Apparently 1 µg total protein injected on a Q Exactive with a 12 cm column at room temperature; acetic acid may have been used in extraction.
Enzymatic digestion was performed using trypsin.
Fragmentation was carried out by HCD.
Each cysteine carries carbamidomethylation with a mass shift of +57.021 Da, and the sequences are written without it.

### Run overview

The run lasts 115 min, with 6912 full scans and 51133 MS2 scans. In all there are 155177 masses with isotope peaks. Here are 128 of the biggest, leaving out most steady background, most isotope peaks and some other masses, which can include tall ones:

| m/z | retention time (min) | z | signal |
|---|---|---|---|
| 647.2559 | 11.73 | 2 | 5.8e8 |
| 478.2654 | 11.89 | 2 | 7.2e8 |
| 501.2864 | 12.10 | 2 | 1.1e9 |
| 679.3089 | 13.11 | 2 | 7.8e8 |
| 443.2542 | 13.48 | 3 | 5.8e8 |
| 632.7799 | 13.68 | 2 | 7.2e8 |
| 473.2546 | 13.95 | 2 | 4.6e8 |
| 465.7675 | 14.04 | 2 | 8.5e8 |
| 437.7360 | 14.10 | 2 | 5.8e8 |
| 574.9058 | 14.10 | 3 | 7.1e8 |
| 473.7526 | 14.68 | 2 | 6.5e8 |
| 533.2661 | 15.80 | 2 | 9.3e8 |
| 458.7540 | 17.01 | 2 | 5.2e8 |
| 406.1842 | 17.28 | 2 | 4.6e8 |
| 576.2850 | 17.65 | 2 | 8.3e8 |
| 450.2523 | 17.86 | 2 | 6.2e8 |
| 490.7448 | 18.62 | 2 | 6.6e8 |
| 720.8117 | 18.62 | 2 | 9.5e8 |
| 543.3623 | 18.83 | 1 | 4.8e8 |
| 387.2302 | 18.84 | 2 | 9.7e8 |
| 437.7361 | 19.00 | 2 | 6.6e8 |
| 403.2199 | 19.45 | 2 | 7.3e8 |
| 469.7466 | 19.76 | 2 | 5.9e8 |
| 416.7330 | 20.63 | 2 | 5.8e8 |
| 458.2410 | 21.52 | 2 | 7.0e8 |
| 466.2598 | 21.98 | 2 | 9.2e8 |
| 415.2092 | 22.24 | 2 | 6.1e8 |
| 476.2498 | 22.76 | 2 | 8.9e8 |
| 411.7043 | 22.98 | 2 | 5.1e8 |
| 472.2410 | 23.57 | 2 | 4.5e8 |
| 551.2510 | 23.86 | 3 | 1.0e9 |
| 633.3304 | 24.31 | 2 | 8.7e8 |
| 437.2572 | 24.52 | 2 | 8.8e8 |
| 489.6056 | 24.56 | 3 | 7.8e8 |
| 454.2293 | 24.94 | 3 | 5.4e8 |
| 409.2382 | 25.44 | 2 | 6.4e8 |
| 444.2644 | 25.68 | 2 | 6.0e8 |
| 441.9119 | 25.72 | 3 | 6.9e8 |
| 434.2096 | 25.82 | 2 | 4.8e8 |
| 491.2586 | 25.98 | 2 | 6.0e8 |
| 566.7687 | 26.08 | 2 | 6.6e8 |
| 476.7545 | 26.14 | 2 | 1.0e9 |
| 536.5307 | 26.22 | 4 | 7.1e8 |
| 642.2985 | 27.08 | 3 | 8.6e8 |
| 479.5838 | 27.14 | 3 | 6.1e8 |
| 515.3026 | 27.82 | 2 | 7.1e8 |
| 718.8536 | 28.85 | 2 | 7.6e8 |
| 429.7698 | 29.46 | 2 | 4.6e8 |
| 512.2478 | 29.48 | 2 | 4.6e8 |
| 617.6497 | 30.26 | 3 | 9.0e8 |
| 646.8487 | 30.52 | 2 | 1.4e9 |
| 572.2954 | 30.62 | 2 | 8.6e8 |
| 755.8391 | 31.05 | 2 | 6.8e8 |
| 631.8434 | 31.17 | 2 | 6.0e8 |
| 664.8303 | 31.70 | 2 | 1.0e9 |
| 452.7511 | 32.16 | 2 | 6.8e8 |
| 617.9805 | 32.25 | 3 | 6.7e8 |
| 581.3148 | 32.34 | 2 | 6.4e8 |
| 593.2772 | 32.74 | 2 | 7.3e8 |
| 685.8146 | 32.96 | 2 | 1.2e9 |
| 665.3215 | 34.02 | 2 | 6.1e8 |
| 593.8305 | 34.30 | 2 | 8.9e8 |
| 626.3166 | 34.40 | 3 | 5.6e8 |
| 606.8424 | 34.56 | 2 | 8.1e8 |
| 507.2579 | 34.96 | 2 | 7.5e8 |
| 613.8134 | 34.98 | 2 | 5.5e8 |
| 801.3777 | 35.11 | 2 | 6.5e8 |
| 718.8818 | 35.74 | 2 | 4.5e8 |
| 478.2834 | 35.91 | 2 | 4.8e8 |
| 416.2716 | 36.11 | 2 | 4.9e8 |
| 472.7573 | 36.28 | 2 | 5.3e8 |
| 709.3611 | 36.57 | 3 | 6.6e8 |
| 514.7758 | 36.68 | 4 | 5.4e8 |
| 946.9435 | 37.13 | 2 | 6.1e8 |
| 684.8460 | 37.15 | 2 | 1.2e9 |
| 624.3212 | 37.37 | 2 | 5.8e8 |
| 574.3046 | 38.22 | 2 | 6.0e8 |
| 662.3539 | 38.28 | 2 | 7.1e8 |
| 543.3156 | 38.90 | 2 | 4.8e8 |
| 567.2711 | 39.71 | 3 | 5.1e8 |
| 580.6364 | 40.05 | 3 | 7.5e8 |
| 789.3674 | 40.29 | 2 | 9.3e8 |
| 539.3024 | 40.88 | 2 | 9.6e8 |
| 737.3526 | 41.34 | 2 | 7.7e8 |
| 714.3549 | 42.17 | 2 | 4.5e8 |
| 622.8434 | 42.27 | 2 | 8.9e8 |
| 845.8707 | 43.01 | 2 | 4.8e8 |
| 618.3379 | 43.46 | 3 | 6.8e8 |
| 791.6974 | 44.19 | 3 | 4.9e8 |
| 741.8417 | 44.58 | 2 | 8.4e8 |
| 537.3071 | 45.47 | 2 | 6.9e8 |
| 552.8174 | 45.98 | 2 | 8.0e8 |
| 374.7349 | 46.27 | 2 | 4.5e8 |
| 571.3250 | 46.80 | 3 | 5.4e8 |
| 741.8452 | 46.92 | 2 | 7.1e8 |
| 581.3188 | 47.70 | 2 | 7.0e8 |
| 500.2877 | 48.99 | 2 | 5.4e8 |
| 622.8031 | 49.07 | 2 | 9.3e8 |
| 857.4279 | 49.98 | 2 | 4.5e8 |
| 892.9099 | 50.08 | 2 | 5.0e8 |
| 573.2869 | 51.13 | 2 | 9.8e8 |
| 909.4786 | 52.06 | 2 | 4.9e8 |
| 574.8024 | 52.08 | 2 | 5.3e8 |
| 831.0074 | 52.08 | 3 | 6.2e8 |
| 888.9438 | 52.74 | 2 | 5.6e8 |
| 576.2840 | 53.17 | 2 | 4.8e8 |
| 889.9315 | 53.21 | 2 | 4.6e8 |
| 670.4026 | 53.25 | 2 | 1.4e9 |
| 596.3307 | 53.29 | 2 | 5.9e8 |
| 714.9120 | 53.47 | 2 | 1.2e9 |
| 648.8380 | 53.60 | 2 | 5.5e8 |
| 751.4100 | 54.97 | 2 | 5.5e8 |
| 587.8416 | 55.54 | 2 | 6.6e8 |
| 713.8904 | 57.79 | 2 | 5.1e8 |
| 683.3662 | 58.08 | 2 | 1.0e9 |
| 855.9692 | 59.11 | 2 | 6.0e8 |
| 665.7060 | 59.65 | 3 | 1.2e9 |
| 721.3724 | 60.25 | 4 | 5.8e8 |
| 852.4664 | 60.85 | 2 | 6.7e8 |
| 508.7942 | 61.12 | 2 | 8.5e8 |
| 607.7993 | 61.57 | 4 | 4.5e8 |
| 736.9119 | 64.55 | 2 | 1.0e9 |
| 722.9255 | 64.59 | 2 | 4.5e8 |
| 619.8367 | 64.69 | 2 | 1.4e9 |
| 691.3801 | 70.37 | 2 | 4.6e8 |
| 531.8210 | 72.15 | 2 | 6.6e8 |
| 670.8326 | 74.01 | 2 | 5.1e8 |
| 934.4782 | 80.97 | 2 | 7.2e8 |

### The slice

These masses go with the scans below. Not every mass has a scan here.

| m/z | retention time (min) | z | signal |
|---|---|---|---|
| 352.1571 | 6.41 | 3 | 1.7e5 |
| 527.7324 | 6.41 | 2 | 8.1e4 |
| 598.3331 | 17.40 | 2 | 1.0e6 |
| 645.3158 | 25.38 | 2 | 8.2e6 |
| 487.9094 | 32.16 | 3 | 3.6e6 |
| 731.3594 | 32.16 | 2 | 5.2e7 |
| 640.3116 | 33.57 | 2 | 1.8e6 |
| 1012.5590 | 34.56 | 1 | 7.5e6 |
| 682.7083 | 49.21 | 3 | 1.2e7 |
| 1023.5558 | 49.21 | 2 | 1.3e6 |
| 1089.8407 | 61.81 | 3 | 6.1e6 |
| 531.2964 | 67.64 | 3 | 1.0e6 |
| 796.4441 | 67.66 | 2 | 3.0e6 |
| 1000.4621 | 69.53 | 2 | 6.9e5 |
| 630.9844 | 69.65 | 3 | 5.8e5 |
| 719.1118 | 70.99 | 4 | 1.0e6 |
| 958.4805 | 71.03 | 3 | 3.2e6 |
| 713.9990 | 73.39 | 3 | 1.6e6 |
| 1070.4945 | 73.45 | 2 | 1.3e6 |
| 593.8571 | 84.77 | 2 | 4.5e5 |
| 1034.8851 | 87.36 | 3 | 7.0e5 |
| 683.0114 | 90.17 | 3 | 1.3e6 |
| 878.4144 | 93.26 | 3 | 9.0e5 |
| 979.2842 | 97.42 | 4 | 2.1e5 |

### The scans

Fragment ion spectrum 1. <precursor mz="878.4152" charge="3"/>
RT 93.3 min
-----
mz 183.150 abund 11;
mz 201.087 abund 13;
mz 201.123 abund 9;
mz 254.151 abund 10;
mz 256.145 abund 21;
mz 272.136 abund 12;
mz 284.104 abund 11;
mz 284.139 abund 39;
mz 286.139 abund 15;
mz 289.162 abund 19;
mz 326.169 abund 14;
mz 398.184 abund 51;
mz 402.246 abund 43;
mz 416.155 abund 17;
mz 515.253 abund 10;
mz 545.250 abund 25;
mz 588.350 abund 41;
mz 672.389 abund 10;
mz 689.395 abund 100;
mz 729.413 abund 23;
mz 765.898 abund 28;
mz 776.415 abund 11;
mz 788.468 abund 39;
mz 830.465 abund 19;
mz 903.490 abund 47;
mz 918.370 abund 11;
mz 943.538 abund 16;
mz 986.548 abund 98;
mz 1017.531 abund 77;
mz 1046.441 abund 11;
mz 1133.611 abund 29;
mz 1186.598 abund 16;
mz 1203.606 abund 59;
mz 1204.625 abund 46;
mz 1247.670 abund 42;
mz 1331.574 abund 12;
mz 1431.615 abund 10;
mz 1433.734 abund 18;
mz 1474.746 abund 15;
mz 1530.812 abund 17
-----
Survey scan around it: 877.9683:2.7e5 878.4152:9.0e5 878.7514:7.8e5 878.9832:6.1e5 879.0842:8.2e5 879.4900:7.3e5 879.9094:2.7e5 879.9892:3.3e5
Interpretation: EAIDESGTDGALGDVWNDVTSVLNR [secure, 99%]
Peak labels:
201.087	b2
201.123	internal VT
272.136	y2-17
286.139	internal LGD
289.162	y2
402.246	y3
416.155	internal WND
588.350	y5
689.395	y6
788.468	y7
903.490	y8
918.370	b9
1017.531	y9
1046.441	b11
1186.598	y10-17
1203.606	y10
1331.574	b14
1474.746	y13

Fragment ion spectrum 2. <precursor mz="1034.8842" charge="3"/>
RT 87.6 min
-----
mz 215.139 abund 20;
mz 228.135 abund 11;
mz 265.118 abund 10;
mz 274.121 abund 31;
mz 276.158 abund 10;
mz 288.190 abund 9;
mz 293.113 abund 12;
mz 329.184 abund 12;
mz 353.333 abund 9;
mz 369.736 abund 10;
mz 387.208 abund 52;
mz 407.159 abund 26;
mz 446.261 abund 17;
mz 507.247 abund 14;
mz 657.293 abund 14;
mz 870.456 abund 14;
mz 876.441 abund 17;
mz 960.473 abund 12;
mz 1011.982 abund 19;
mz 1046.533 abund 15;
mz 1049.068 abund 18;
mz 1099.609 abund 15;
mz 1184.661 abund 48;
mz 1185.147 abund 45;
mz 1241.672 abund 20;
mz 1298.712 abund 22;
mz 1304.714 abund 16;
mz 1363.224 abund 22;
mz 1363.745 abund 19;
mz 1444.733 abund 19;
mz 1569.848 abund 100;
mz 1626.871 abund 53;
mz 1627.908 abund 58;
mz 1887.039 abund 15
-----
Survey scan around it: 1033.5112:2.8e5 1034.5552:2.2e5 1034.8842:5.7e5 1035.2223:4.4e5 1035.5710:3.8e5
Interpretation: LTYEN[Deamidated]IATVVFSHPLIGTVGLTEAEAVEK [outside chance, 30%]
Peak labels:
215.139	b2
276.158	y2
446.261	y4
507.247	b4
876.441	y8
1046.533	y10
1049.068	y20^2+
1184.661	y23^2+
1298.712	y25^2+
1363.224	y26^2+
1444.733	y27^2+
1626.871	y16

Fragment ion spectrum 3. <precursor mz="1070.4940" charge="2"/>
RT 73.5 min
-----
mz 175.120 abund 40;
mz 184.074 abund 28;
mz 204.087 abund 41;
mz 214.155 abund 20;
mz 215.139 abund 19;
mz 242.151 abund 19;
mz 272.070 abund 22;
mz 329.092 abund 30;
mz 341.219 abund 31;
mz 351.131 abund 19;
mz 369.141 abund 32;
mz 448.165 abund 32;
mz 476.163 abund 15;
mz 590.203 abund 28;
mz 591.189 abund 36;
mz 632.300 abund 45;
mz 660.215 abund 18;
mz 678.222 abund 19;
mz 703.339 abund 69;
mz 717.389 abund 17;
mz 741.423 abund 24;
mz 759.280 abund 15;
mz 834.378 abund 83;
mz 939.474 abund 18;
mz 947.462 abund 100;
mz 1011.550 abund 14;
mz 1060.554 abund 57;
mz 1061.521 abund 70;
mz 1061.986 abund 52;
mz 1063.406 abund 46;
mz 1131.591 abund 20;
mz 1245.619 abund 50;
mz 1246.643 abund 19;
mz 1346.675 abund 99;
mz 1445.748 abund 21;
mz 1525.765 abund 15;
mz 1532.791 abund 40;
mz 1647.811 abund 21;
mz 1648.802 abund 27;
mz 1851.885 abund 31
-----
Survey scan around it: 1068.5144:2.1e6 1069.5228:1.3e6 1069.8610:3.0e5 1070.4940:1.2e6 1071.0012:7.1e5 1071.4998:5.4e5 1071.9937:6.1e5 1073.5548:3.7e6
Interpretation: QCGFDSVTNAILMAGGEVDR [secure, 99%]
Peak labels:
175.120	y1
272.070	b2-17
329.092	b3-17
476.163	b4-17
590.203	b5-18
591.189	b5-17
632.300	y6
678.222	b6-17
703.339	y7
834.378	y8
947.462	y9
1060.554	y10
1061.986	parent-17^2+
1063.406	b10-17
1131.591	y11
1245.619	y12
1346.675	y13
1445.748	y14
1532.791	y15
1647.811	y16
1648.802	y16 isotope
1851.885	y18

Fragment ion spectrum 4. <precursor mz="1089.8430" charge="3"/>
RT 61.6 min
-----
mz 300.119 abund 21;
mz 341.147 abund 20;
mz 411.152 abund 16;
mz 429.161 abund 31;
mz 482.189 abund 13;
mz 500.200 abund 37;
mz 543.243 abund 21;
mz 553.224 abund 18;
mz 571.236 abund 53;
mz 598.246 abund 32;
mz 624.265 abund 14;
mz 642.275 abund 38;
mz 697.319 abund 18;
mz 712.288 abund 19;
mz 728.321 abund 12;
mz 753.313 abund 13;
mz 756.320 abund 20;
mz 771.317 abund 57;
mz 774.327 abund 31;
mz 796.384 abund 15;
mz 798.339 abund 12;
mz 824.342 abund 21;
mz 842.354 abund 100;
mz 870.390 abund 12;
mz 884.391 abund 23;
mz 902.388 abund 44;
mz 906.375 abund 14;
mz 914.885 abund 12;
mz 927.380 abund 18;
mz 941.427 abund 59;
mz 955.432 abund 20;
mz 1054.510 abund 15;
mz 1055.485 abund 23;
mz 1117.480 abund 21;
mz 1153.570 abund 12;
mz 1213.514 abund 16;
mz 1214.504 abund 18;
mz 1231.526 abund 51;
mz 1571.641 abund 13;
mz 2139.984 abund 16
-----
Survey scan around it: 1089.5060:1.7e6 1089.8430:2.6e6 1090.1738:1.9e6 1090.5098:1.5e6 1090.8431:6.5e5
Interpretation: EFEDGPVQSQNPNEGAEVVIPDSEAAAEAVPA at M+1 [uncertain, 60%]
Peak labels:
300.119	internal PDS
341.147	internal PNE
429.161	internal PDSE
500.200	internal PDSEA
571.236	internal PDSEAA
598.246	internal PNEGAE
756.320	b7-18
774.327	b7
884.391	b8-18
902.388	b8
1117.480	b10
1213.514	b11-18
1214.504	b11-17
1231.526	b11
1571.641	b14
2139.984	b20

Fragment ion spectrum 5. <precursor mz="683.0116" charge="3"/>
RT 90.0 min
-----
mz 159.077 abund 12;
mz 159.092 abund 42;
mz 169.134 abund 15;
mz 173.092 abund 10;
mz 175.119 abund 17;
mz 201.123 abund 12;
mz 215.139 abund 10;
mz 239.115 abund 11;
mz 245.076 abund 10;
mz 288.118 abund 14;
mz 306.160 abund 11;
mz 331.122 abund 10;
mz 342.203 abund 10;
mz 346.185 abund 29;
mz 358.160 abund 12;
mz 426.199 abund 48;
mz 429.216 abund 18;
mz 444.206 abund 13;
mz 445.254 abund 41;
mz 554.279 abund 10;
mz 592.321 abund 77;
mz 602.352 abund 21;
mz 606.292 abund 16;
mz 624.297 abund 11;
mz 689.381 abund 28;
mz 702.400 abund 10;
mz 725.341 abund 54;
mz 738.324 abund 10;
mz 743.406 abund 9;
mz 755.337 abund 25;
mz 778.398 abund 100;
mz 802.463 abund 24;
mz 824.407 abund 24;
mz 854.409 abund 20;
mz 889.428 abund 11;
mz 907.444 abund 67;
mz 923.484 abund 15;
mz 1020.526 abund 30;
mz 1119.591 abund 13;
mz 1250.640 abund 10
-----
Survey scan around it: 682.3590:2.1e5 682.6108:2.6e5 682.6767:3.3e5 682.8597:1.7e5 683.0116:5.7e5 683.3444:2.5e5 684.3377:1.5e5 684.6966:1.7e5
Interpretation: no reliable match

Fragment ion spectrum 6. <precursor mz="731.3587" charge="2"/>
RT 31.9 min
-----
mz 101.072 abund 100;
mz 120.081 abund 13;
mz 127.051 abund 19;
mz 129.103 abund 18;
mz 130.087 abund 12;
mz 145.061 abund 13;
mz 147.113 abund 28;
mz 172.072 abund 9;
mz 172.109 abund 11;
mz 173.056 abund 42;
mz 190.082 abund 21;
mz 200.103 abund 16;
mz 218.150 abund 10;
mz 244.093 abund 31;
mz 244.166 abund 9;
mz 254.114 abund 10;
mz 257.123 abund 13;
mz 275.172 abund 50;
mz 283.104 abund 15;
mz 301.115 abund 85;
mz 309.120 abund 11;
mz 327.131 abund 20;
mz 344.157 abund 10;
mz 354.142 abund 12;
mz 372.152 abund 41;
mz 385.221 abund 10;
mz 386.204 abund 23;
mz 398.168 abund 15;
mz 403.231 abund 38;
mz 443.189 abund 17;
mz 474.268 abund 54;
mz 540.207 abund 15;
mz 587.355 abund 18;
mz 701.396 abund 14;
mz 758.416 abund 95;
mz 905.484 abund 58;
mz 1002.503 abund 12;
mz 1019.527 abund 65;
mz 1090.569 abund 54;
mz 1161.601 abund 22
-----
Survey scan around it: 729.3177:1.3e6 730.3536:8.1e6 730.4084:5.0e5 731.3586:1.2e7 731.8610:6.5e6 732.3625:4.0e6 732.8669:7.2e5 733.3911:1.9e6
Interpretation: GDQAANFGNLAQGAK [secure, 99%]
Peak labels:
101.072	immonium Q
120.081	immonium F
129.103	y1-18
130.087	y1-17
145.061	a2
147.113	y1
172.072	internal GN
172.109	internal QA-28
173.056	b2
200.103	internal QA
218.150	y2
244.093	internal DQ
257.123	internal AAN
275.172	y3
283.104	b3-18
301.115	b3
344.157	a4
354.142	b4-18
372.152	b4
385.221	y4-18
386.204	y4-17
403.231	y4
443.189	b5
474.268	y5
540.207	b6-17
587.355	y6
701.396	y7
758.416	y8
905.484	y9
1002.503	y10-17
1019.527	y10
1090.569	y11
1161.601	y12

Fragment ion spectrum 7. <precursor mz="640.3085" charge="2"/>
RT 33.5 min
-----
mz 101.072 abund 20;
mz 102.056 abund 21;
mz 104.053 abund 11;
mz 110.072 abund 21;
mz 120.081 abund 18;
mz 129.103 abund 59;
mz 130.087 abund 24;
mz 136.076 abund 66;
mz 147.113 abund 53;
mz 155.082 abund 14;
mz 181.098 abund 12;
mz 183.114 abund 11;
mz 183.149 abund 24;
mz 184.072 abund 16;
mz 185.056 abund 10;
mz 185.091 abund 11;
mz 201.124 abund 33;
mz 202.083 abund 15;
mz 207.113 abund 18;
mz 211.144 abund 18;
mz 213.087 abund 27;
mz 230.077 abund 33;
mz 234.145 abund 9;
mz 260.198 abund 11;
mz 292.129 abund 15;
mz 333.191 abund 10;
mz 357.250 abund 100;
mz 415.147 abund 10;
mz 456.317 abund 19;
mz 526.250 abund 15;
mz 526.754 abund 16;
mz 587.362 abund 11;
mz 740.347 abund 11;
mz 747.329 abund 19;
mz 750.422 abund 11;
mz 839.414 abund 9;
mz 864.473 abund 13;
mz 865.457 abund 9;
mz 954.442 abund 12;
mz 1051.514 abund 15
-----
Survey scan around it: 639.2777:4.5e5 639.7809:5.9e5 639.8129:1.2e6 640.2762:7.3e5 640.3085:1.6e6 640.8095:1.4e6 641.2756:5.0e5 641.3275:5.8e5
Interpretation: EVPDVEVDYSK [secure, 99%]
Peak labels:
102.056	a1
129.103	y1-18
130.087	y1-17
136.076	immonium Y
147.113	y1
201.124	a2
234.145	y2
526.250	y9^2+
526.754	y9^2+ isotope
740.347	y6
839.414	y7
954.442	y8

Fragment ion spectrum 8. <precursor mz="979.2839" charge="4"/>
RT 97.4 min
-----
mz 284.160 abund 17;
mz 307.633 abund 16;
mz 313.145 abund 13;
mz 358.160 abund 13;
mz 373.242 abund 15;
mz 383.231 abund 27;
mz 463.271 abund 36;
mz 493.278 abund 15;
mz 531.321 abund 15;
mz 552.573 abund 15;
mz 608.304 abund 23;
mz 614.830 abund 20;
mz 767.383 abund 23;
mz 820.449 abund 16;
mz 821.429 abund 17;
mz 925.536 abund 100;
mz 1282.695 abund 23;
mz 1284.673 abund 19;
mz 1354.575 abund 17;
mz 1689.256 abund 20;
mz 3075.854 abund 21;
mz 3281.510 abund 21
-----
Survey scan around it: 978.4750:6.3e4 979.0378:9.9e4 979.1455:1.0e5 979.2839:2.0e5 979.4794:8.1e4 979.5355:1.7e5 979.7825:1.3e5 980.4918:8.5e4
Interpretation: LTSVPPNIADLVSLQSLNLWNNQIEDLPPSISSLPK at M+1 [uncertain, 55%]
Peak labels:
284.160	b3-18
358.160	internal IED
383.231	b4-18
463.271	y9^2+
493.278	internal PPNIA
531.321	y5
608.304	internal PPNIAD
925.536	y9
1282.695	y12

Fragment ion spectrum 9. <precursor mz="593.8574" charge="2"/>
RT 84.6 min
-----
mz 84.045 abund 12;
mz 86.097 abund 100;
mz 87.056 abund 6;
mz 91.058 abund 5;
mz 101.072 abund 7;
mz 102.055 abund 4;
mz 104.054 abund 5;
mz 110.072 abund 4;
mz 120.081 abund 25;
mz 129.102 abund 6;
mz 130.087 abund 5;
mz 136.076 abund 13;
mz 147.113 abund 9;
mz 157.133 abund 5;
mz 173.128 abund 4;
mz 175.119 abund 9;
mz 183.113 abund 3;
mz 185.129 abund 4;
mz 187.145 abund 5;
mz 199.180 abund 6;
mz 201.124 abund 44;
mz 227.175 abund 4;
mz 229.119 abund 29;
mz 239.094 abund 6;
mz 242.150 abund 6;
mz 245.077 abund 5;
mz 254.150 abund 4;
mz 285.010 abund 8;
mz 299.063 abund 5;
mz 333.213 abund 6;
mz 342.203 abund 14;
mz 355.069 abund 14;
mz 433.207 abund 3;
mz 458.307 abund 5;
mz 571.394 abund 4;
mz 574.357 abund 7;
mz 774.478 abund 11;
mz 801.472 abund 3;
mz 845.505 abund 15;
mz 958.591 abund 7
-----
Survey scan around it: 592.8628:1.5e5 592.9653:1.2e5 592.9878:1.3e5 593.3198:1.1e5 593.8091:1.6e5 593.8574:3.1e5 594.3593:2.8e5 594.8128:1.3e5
Interpretation: DLLASILQSVK [secure, 99%]
Peak labels:
84.045	immonium Q-17
86.097	immonium L/I
101.072	immonium Q
129.102	y1-18
130.087	y1-17
147.113	y1
157.133	internal LA-28
185.129	internal LA
199.180	internal LL-28
201.124	a2
227.175	internal LL
229.119	b2
242.150	internal LQ
333.213	y3
342.203	b3
574.357	y5
774.478	y7
845.505	y8
958.591	y9

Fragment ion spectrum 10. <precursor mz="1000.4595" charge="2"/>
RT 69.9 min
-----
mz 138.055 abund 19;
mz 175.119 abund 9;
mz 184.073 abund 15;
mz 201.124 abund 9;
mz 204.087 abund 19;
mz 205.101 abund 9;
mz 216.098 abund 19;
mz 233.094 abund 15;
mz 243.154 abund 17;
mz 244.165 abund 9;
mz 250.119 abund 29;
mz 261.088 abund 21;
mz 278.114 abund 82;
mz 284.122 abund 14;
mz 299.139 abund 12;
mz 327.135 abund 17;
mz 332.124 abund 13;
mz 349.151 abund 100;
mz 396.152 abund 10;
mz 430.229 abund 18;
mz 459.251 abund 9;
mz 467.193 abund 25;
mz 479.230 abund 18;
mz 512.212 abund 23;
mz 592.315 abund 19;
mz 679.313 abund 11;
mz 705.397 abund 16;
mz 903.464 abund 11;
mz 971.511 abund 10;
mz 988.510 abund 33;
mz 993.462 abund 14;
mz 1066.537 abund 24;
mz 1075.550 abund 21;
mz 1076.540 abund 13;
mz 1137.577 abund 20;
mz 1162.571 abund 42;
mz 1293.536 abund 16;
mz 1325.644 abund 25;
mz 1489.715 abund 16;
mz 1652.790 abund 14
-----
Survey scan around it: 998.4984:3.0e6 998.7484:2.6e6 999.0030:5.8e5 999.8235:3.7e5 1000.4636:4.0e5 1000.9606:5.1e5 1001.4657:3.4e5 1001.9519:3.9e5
Interpretation: NYAYYYSSPADILNSMK [secure, 99%]
Peak labels:
250.119	a2
261.088	b2-17
278.114	b2
284.122	internal PAD
299.139	internal YY-28
327.135	internal YY
332.124	b3-17
349.151	b3
479.230	y4
512.212	b4
592.315	y5
705.397	y6
988.510	y9
1075.550	y10
1162.571	y11
1325.644	y12

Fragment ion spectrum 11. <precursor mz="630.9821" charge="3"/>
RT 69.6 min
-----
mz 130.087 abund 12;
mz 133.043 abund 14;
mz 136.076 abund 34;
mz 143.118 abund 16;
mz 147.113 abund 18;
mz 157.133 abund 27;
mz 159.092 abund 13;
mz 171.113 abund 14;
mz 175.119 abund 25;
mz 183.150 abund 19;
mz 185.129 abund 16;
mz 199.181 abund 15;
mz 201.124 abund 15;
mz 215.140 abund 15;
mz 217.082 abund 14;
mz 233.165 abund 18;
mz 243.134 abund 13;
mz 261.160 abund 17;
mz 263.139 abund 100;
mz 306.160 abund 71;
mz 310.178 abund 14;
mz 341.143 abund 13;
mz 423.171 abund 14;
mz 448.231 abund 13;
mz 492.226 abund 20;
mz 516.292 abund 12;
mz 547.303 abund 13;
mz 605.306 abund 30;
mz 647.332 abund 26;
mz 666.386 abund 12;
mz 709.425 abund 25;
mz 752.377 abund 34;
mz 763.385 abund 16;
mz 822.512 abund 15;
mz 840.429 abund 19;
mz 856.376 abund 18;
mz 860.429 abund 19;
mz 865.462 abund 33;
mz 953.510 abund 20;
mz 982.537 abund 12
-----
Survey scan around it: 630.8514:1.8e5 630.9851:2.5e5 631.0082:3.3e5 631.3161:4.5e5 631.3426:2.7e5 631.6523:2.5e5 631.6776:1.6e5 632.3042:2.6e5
Interpretation: AIGEQNENVAIFLADMR [probable, 90%]
Peak labels:
157.133	a2
175.119	y1
185.129	b2
306.160	y2
492.226	y4
605.306	y5
752.377	y6
856.376	b8
865.462	y7

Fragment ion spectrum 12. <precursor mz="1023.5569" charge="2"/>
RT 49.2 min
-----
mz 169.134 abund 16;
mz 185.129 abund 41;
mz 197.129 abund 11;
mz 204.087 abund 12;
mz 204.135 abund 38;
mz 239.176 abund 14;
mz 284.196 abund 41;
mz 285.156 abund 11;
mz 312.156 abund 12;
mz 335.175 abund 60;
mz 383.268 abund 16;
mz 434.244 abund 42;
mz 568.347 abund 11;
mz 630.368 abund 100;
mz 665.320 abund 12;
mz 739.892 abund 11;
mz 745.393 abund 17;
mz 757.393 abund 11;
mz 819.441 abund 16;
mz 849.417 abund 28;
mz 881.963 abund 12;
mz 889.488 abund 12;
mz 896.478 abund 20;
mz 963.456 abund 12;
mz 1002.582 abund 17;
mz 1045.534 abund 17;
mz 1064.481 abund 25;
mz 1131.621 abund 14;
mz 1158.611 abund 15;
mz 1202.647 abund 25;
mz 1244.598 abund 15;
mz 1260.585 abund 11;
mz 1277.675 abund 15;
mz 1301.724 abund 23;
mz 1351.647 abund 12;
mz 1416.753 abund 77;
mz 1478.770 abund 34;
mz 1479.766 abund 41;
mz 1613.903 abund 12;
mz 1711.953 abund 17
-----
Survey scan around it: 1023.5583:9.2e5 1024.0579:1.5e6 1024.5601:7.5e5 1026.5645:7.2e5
Interpretation: IAVVANPSHLEAVDPVVMGK [secure, 99%]
Peak labels:
169.134	internal PV-28
185.129	b2
197.129	internal PV
204.135	y2
284.196	b3
285.156	internal VAN
312.156	internal VDP
335.175	y3
383.268	b4
434.244	y4
568.347	b6
630.368	y6
739.892	y14^2+
745.393	y7
757.393	b15^2+
881.963	y17^2+
889.488	b9
1002.582	b10
1131.621	b11
1202.647	b12
1277.675	y12-17
1301.724	b13
1416.753	b14
1478.770	y14
1479.766	y14 isotope
1711.953	b17

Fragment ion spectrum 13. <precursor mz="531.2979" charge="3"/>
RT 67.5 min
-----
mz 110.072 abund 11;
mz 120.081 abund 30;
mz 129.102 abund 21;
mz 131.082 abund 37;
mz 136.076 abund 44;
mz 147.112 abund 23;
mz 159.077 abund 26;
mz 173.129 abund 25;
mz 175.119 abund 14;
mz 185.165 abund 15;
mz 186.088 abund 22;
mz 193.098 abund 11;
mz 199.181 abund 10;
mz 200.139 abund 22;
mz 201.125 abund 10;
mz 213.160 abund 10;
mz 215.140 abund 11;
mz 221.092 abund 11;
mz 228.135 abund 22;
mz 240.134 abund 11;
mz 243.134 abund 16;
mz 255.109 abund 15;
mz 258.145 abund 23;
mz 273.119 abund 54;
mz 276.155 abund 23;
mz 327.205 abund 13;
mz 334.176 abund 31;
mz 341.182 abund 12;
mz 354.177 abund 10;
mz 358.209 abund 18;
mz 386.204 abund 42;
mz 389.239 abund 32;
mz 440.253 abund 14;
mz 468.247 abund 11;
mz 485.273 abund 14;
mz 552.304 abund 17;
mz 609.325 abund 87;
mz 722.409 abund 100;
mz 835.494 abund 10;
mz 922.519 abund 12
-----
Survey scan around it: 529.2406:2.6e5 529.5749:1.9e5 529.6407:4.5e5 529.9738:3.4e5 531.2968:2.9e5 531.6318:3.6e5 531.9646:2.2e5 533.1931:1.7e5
Interpretation: SANLVGQSIIGYLEK [secure, 99%]
Peak labels:
129.102	y1-18
131.082	a2
136.076	immonium Y
147.112	y1
159.077	b2
173.129	internal SI-28
185.165	internal LV-28
186.088	internal AN
193.098	internal GY-28
200.139	internal NL-28
201.125	internal SI
213.160	internal LV
215.140	internal LE-28
221.092	internal GY
228.135	internal NL
243.134	internal LE
255.109	b3-18
258.145	y2-18
273.119	b3
276.155	y2
327.205	internal NLV
334.176	internal IGY
358.209	a4
386.204	b4
389.239	y3
468.247	b5-17
485.273	b5
552.304	y4
609.325	y5
722.409	y6
835.494	y7
922.519	y8

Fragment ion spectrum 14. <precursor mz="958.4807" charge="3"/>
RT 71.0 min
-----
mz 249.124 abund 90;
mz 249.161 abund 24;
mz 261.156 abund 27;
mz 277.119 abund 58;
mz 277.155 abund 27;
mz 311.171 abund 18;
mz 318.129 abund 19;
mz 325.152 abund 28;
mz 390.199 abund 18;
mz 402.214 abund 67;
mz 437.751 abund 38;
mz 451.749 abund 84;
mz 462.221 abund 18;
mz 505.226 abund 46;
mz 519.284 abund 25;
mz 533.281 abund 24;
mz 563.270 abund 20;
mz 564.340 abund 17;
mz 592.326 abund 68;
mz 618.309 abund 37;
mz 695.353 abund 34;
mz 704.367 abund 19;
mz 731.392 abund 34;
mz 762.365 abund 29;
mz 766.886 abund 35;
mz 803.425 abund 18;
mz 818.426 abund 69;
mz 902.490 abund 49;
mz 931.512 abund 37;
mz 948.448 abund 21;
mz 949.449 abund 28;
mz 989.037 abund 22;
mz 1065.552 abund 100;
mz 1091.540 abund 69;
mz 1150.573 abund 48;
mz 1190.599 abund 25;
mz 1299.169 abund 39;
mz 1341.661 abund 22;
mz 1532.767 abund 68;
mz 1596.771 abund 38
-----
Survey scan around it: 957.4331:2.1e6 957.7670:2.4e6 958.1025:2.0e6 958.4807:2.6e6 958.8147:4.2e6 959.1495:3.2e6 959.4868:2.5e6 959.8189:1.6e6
Interpretation: FEPPLFHPNVYPSGTVCLSLLDENK [probable, 90%]
Peak labels:
249.124	a2
261.156	y2
277.119	b2
311.171	internal PNV
390.199	y3
505.226	y4
592.326	internal PPLFH
618.309	y5
731.392	y6
766.886	y14^2+
818.426	y7
931.512	y8
1091.540	y9
1190.599	y10
1299.169	y23^2+
1341.661	b11
1532.767	y14
Likely co-fragmented peptide: TSELVYNQESEWAEQQWAQTGEEK [z=3] - b3 318.129, y4 462.221, y5 563.270, y7 762.365, y8 948.448

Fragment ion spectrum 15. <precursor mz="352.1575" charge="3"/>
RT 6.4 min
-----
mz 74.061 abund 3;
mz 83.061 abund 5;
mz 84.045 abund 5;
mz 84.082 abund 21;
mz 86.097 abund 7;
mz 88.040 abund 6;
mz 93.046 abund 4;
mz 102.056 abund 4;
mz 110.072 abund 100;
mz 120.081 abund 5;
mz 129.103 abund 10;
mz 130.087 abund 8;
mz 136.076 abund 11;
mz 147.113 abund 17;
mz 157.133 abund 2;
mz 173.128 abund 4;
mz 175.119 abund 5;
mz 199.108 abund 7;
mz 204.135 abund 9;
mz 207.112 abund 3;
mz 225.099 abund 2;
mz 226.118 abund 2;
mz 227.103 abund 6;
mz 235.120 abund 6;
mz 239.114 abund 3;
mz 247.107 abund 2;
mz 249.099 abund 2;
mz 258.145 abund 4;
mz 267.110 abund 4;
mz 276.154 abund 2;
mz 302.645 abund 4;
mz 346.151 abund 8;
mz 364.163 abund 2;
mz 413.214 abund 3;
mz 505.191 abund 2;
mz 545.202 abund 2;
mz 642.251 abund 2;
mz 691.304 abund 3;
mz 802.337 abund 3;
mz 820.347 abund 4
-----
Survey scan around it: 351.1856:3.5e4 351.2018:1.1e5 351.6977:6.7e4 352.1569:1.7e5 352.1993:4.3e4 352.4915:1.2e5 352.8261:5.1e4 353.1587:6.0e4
Interpretation: HPEYDHEK [probable, 95%]
Peak labels:
74.061	y1^2+
84.045	immonium E-18
84.082	immonium K-17
88.040	immonium D
102.056	immonium E
110.072	immonium H
129.103	y1-18
130.087	y1-17
136.076	immonium Y
147.113	y1
199.108	internal PE-28
207.112	y3^2+
227.103	internal PE
235.120	b2
239.114	internal HE-28
249.099	internal HE-18
258.145	y2-18
267.110	internal HE
276.154	y2
346.151	y5^2+
364.163	b3
413.214	y3
505.191	internal PEYD
545.202	internal EYDH
642.251	b5
691.304	y5
802.337	y6-18
820.347	y6

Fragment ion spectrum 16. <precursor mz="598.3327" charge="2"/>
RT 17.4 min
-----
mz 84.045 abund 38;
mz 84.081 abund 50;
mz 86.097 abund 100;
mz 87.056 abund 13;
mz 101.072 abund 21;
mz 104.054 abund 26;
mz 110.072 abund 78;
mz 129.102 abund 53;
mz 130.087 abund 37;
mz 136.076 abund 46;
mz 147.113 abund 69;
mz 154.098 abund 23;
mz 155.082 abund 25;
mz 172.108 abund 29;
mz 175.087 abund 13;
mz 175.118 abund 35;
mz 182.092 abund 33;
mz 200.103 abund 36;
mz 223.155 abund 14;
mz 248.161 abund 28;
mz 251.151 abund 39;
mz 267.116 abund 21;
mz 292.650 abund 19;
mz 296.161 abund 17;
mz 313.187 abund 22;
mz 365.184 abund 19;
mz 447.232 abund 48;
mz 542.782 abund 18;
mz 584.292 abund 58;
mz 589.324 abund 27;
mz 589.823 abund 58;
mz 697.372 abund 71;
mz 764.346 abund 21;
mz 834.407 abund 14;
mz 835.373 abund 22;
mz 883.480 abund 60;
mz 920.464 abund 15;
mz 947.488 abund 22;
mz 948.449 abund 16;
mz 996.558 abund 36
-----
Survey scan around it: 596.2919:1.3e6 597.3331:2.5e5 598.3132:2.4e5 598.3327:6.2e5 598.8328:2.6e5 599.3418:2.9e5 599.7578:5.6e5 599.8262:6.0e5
Interpretation: QALSVLHGSQR [secure, 99%]
Peak labels:
84.045	immonium Q-17
86.097	immonium L/I
101.072	a1
110.072	immonium H
172.108	a2
175.118	y1
182.092	b2-18
200.103	b2
223.155	internal LH-28
251.151	internal LH
292.650	y5^2+
296.161	b3-17
313.187	b3
447.232	y4
584.292	y5
589.324	parent-18^2+
589.823	parent-17^2+
697.372	y6
883.480	y8
996.558	y9

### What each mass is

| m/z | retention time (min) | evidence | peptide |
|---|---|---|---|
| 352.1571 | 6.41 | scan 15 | HPEYDHEK |
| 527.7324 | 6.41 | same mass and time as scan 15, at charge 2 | HPEYDHEK |
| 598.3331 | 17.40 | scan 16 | QALSVLHGSQR |
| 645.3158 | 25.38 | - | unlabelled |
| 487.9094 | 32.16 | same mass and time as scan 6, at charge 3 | GDQAANFGNLAQGAK |
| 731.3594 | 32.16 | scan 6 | GDQAANFGNLAQGAK |
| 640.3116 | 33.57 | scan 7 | EVPDVEVDYSK |
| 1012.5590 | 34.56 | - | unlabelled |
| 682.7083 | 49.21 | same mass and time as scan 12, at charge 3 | IAVVANPSHLEAVDPVVMGK |
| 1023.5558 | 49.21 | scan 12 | IAVVANPSHLEAVDPVVMGK |
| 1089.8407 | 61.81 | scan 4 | EFEDGPVQSQNPNEGAEVVIPDSEAAAEAVPA at M+1 (uncertain) |
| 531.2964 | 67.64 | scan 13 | SANLVGQSIIGYLEK |
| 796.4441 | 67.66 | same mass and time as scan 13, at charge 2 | SANLVGQSIIGYLEK |
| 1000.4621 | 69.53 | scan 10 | NYAYYYSSPADILNSMK |
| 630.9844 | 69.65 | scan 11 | AIGEQNENVAIFLADMR |
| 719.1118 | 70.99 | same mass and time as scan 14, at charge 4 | FEPPLFHPNVYPSGTVCLSLLDENK |
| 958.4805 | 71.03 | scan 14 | FEPPLFHPNVYPSGTVCLSLLDENK |
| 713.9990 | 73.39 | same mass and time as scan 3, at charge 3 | QCGFDSVTNAILMAGGEVDR |
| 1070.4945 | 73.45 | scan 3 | QCGFDSVTNAILMAGGEVDR |
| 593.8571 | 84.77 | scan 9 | DLLASILQSVK |
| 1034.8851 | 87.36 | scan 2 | LTYEN[Deamidated]IATVVFSHPLIGTVGLTEAEAVEK (only a guess) |
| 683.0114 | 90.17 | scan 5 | unlabelled |
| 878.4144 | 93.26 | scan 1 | EAIDESGTDGALGDVWNDVTSVLNR |
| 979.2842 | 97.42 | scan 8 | LTSVPPNIADLVSLQSLNLWNNQIEDLPPSISSLPK at M+1 (uncertain) |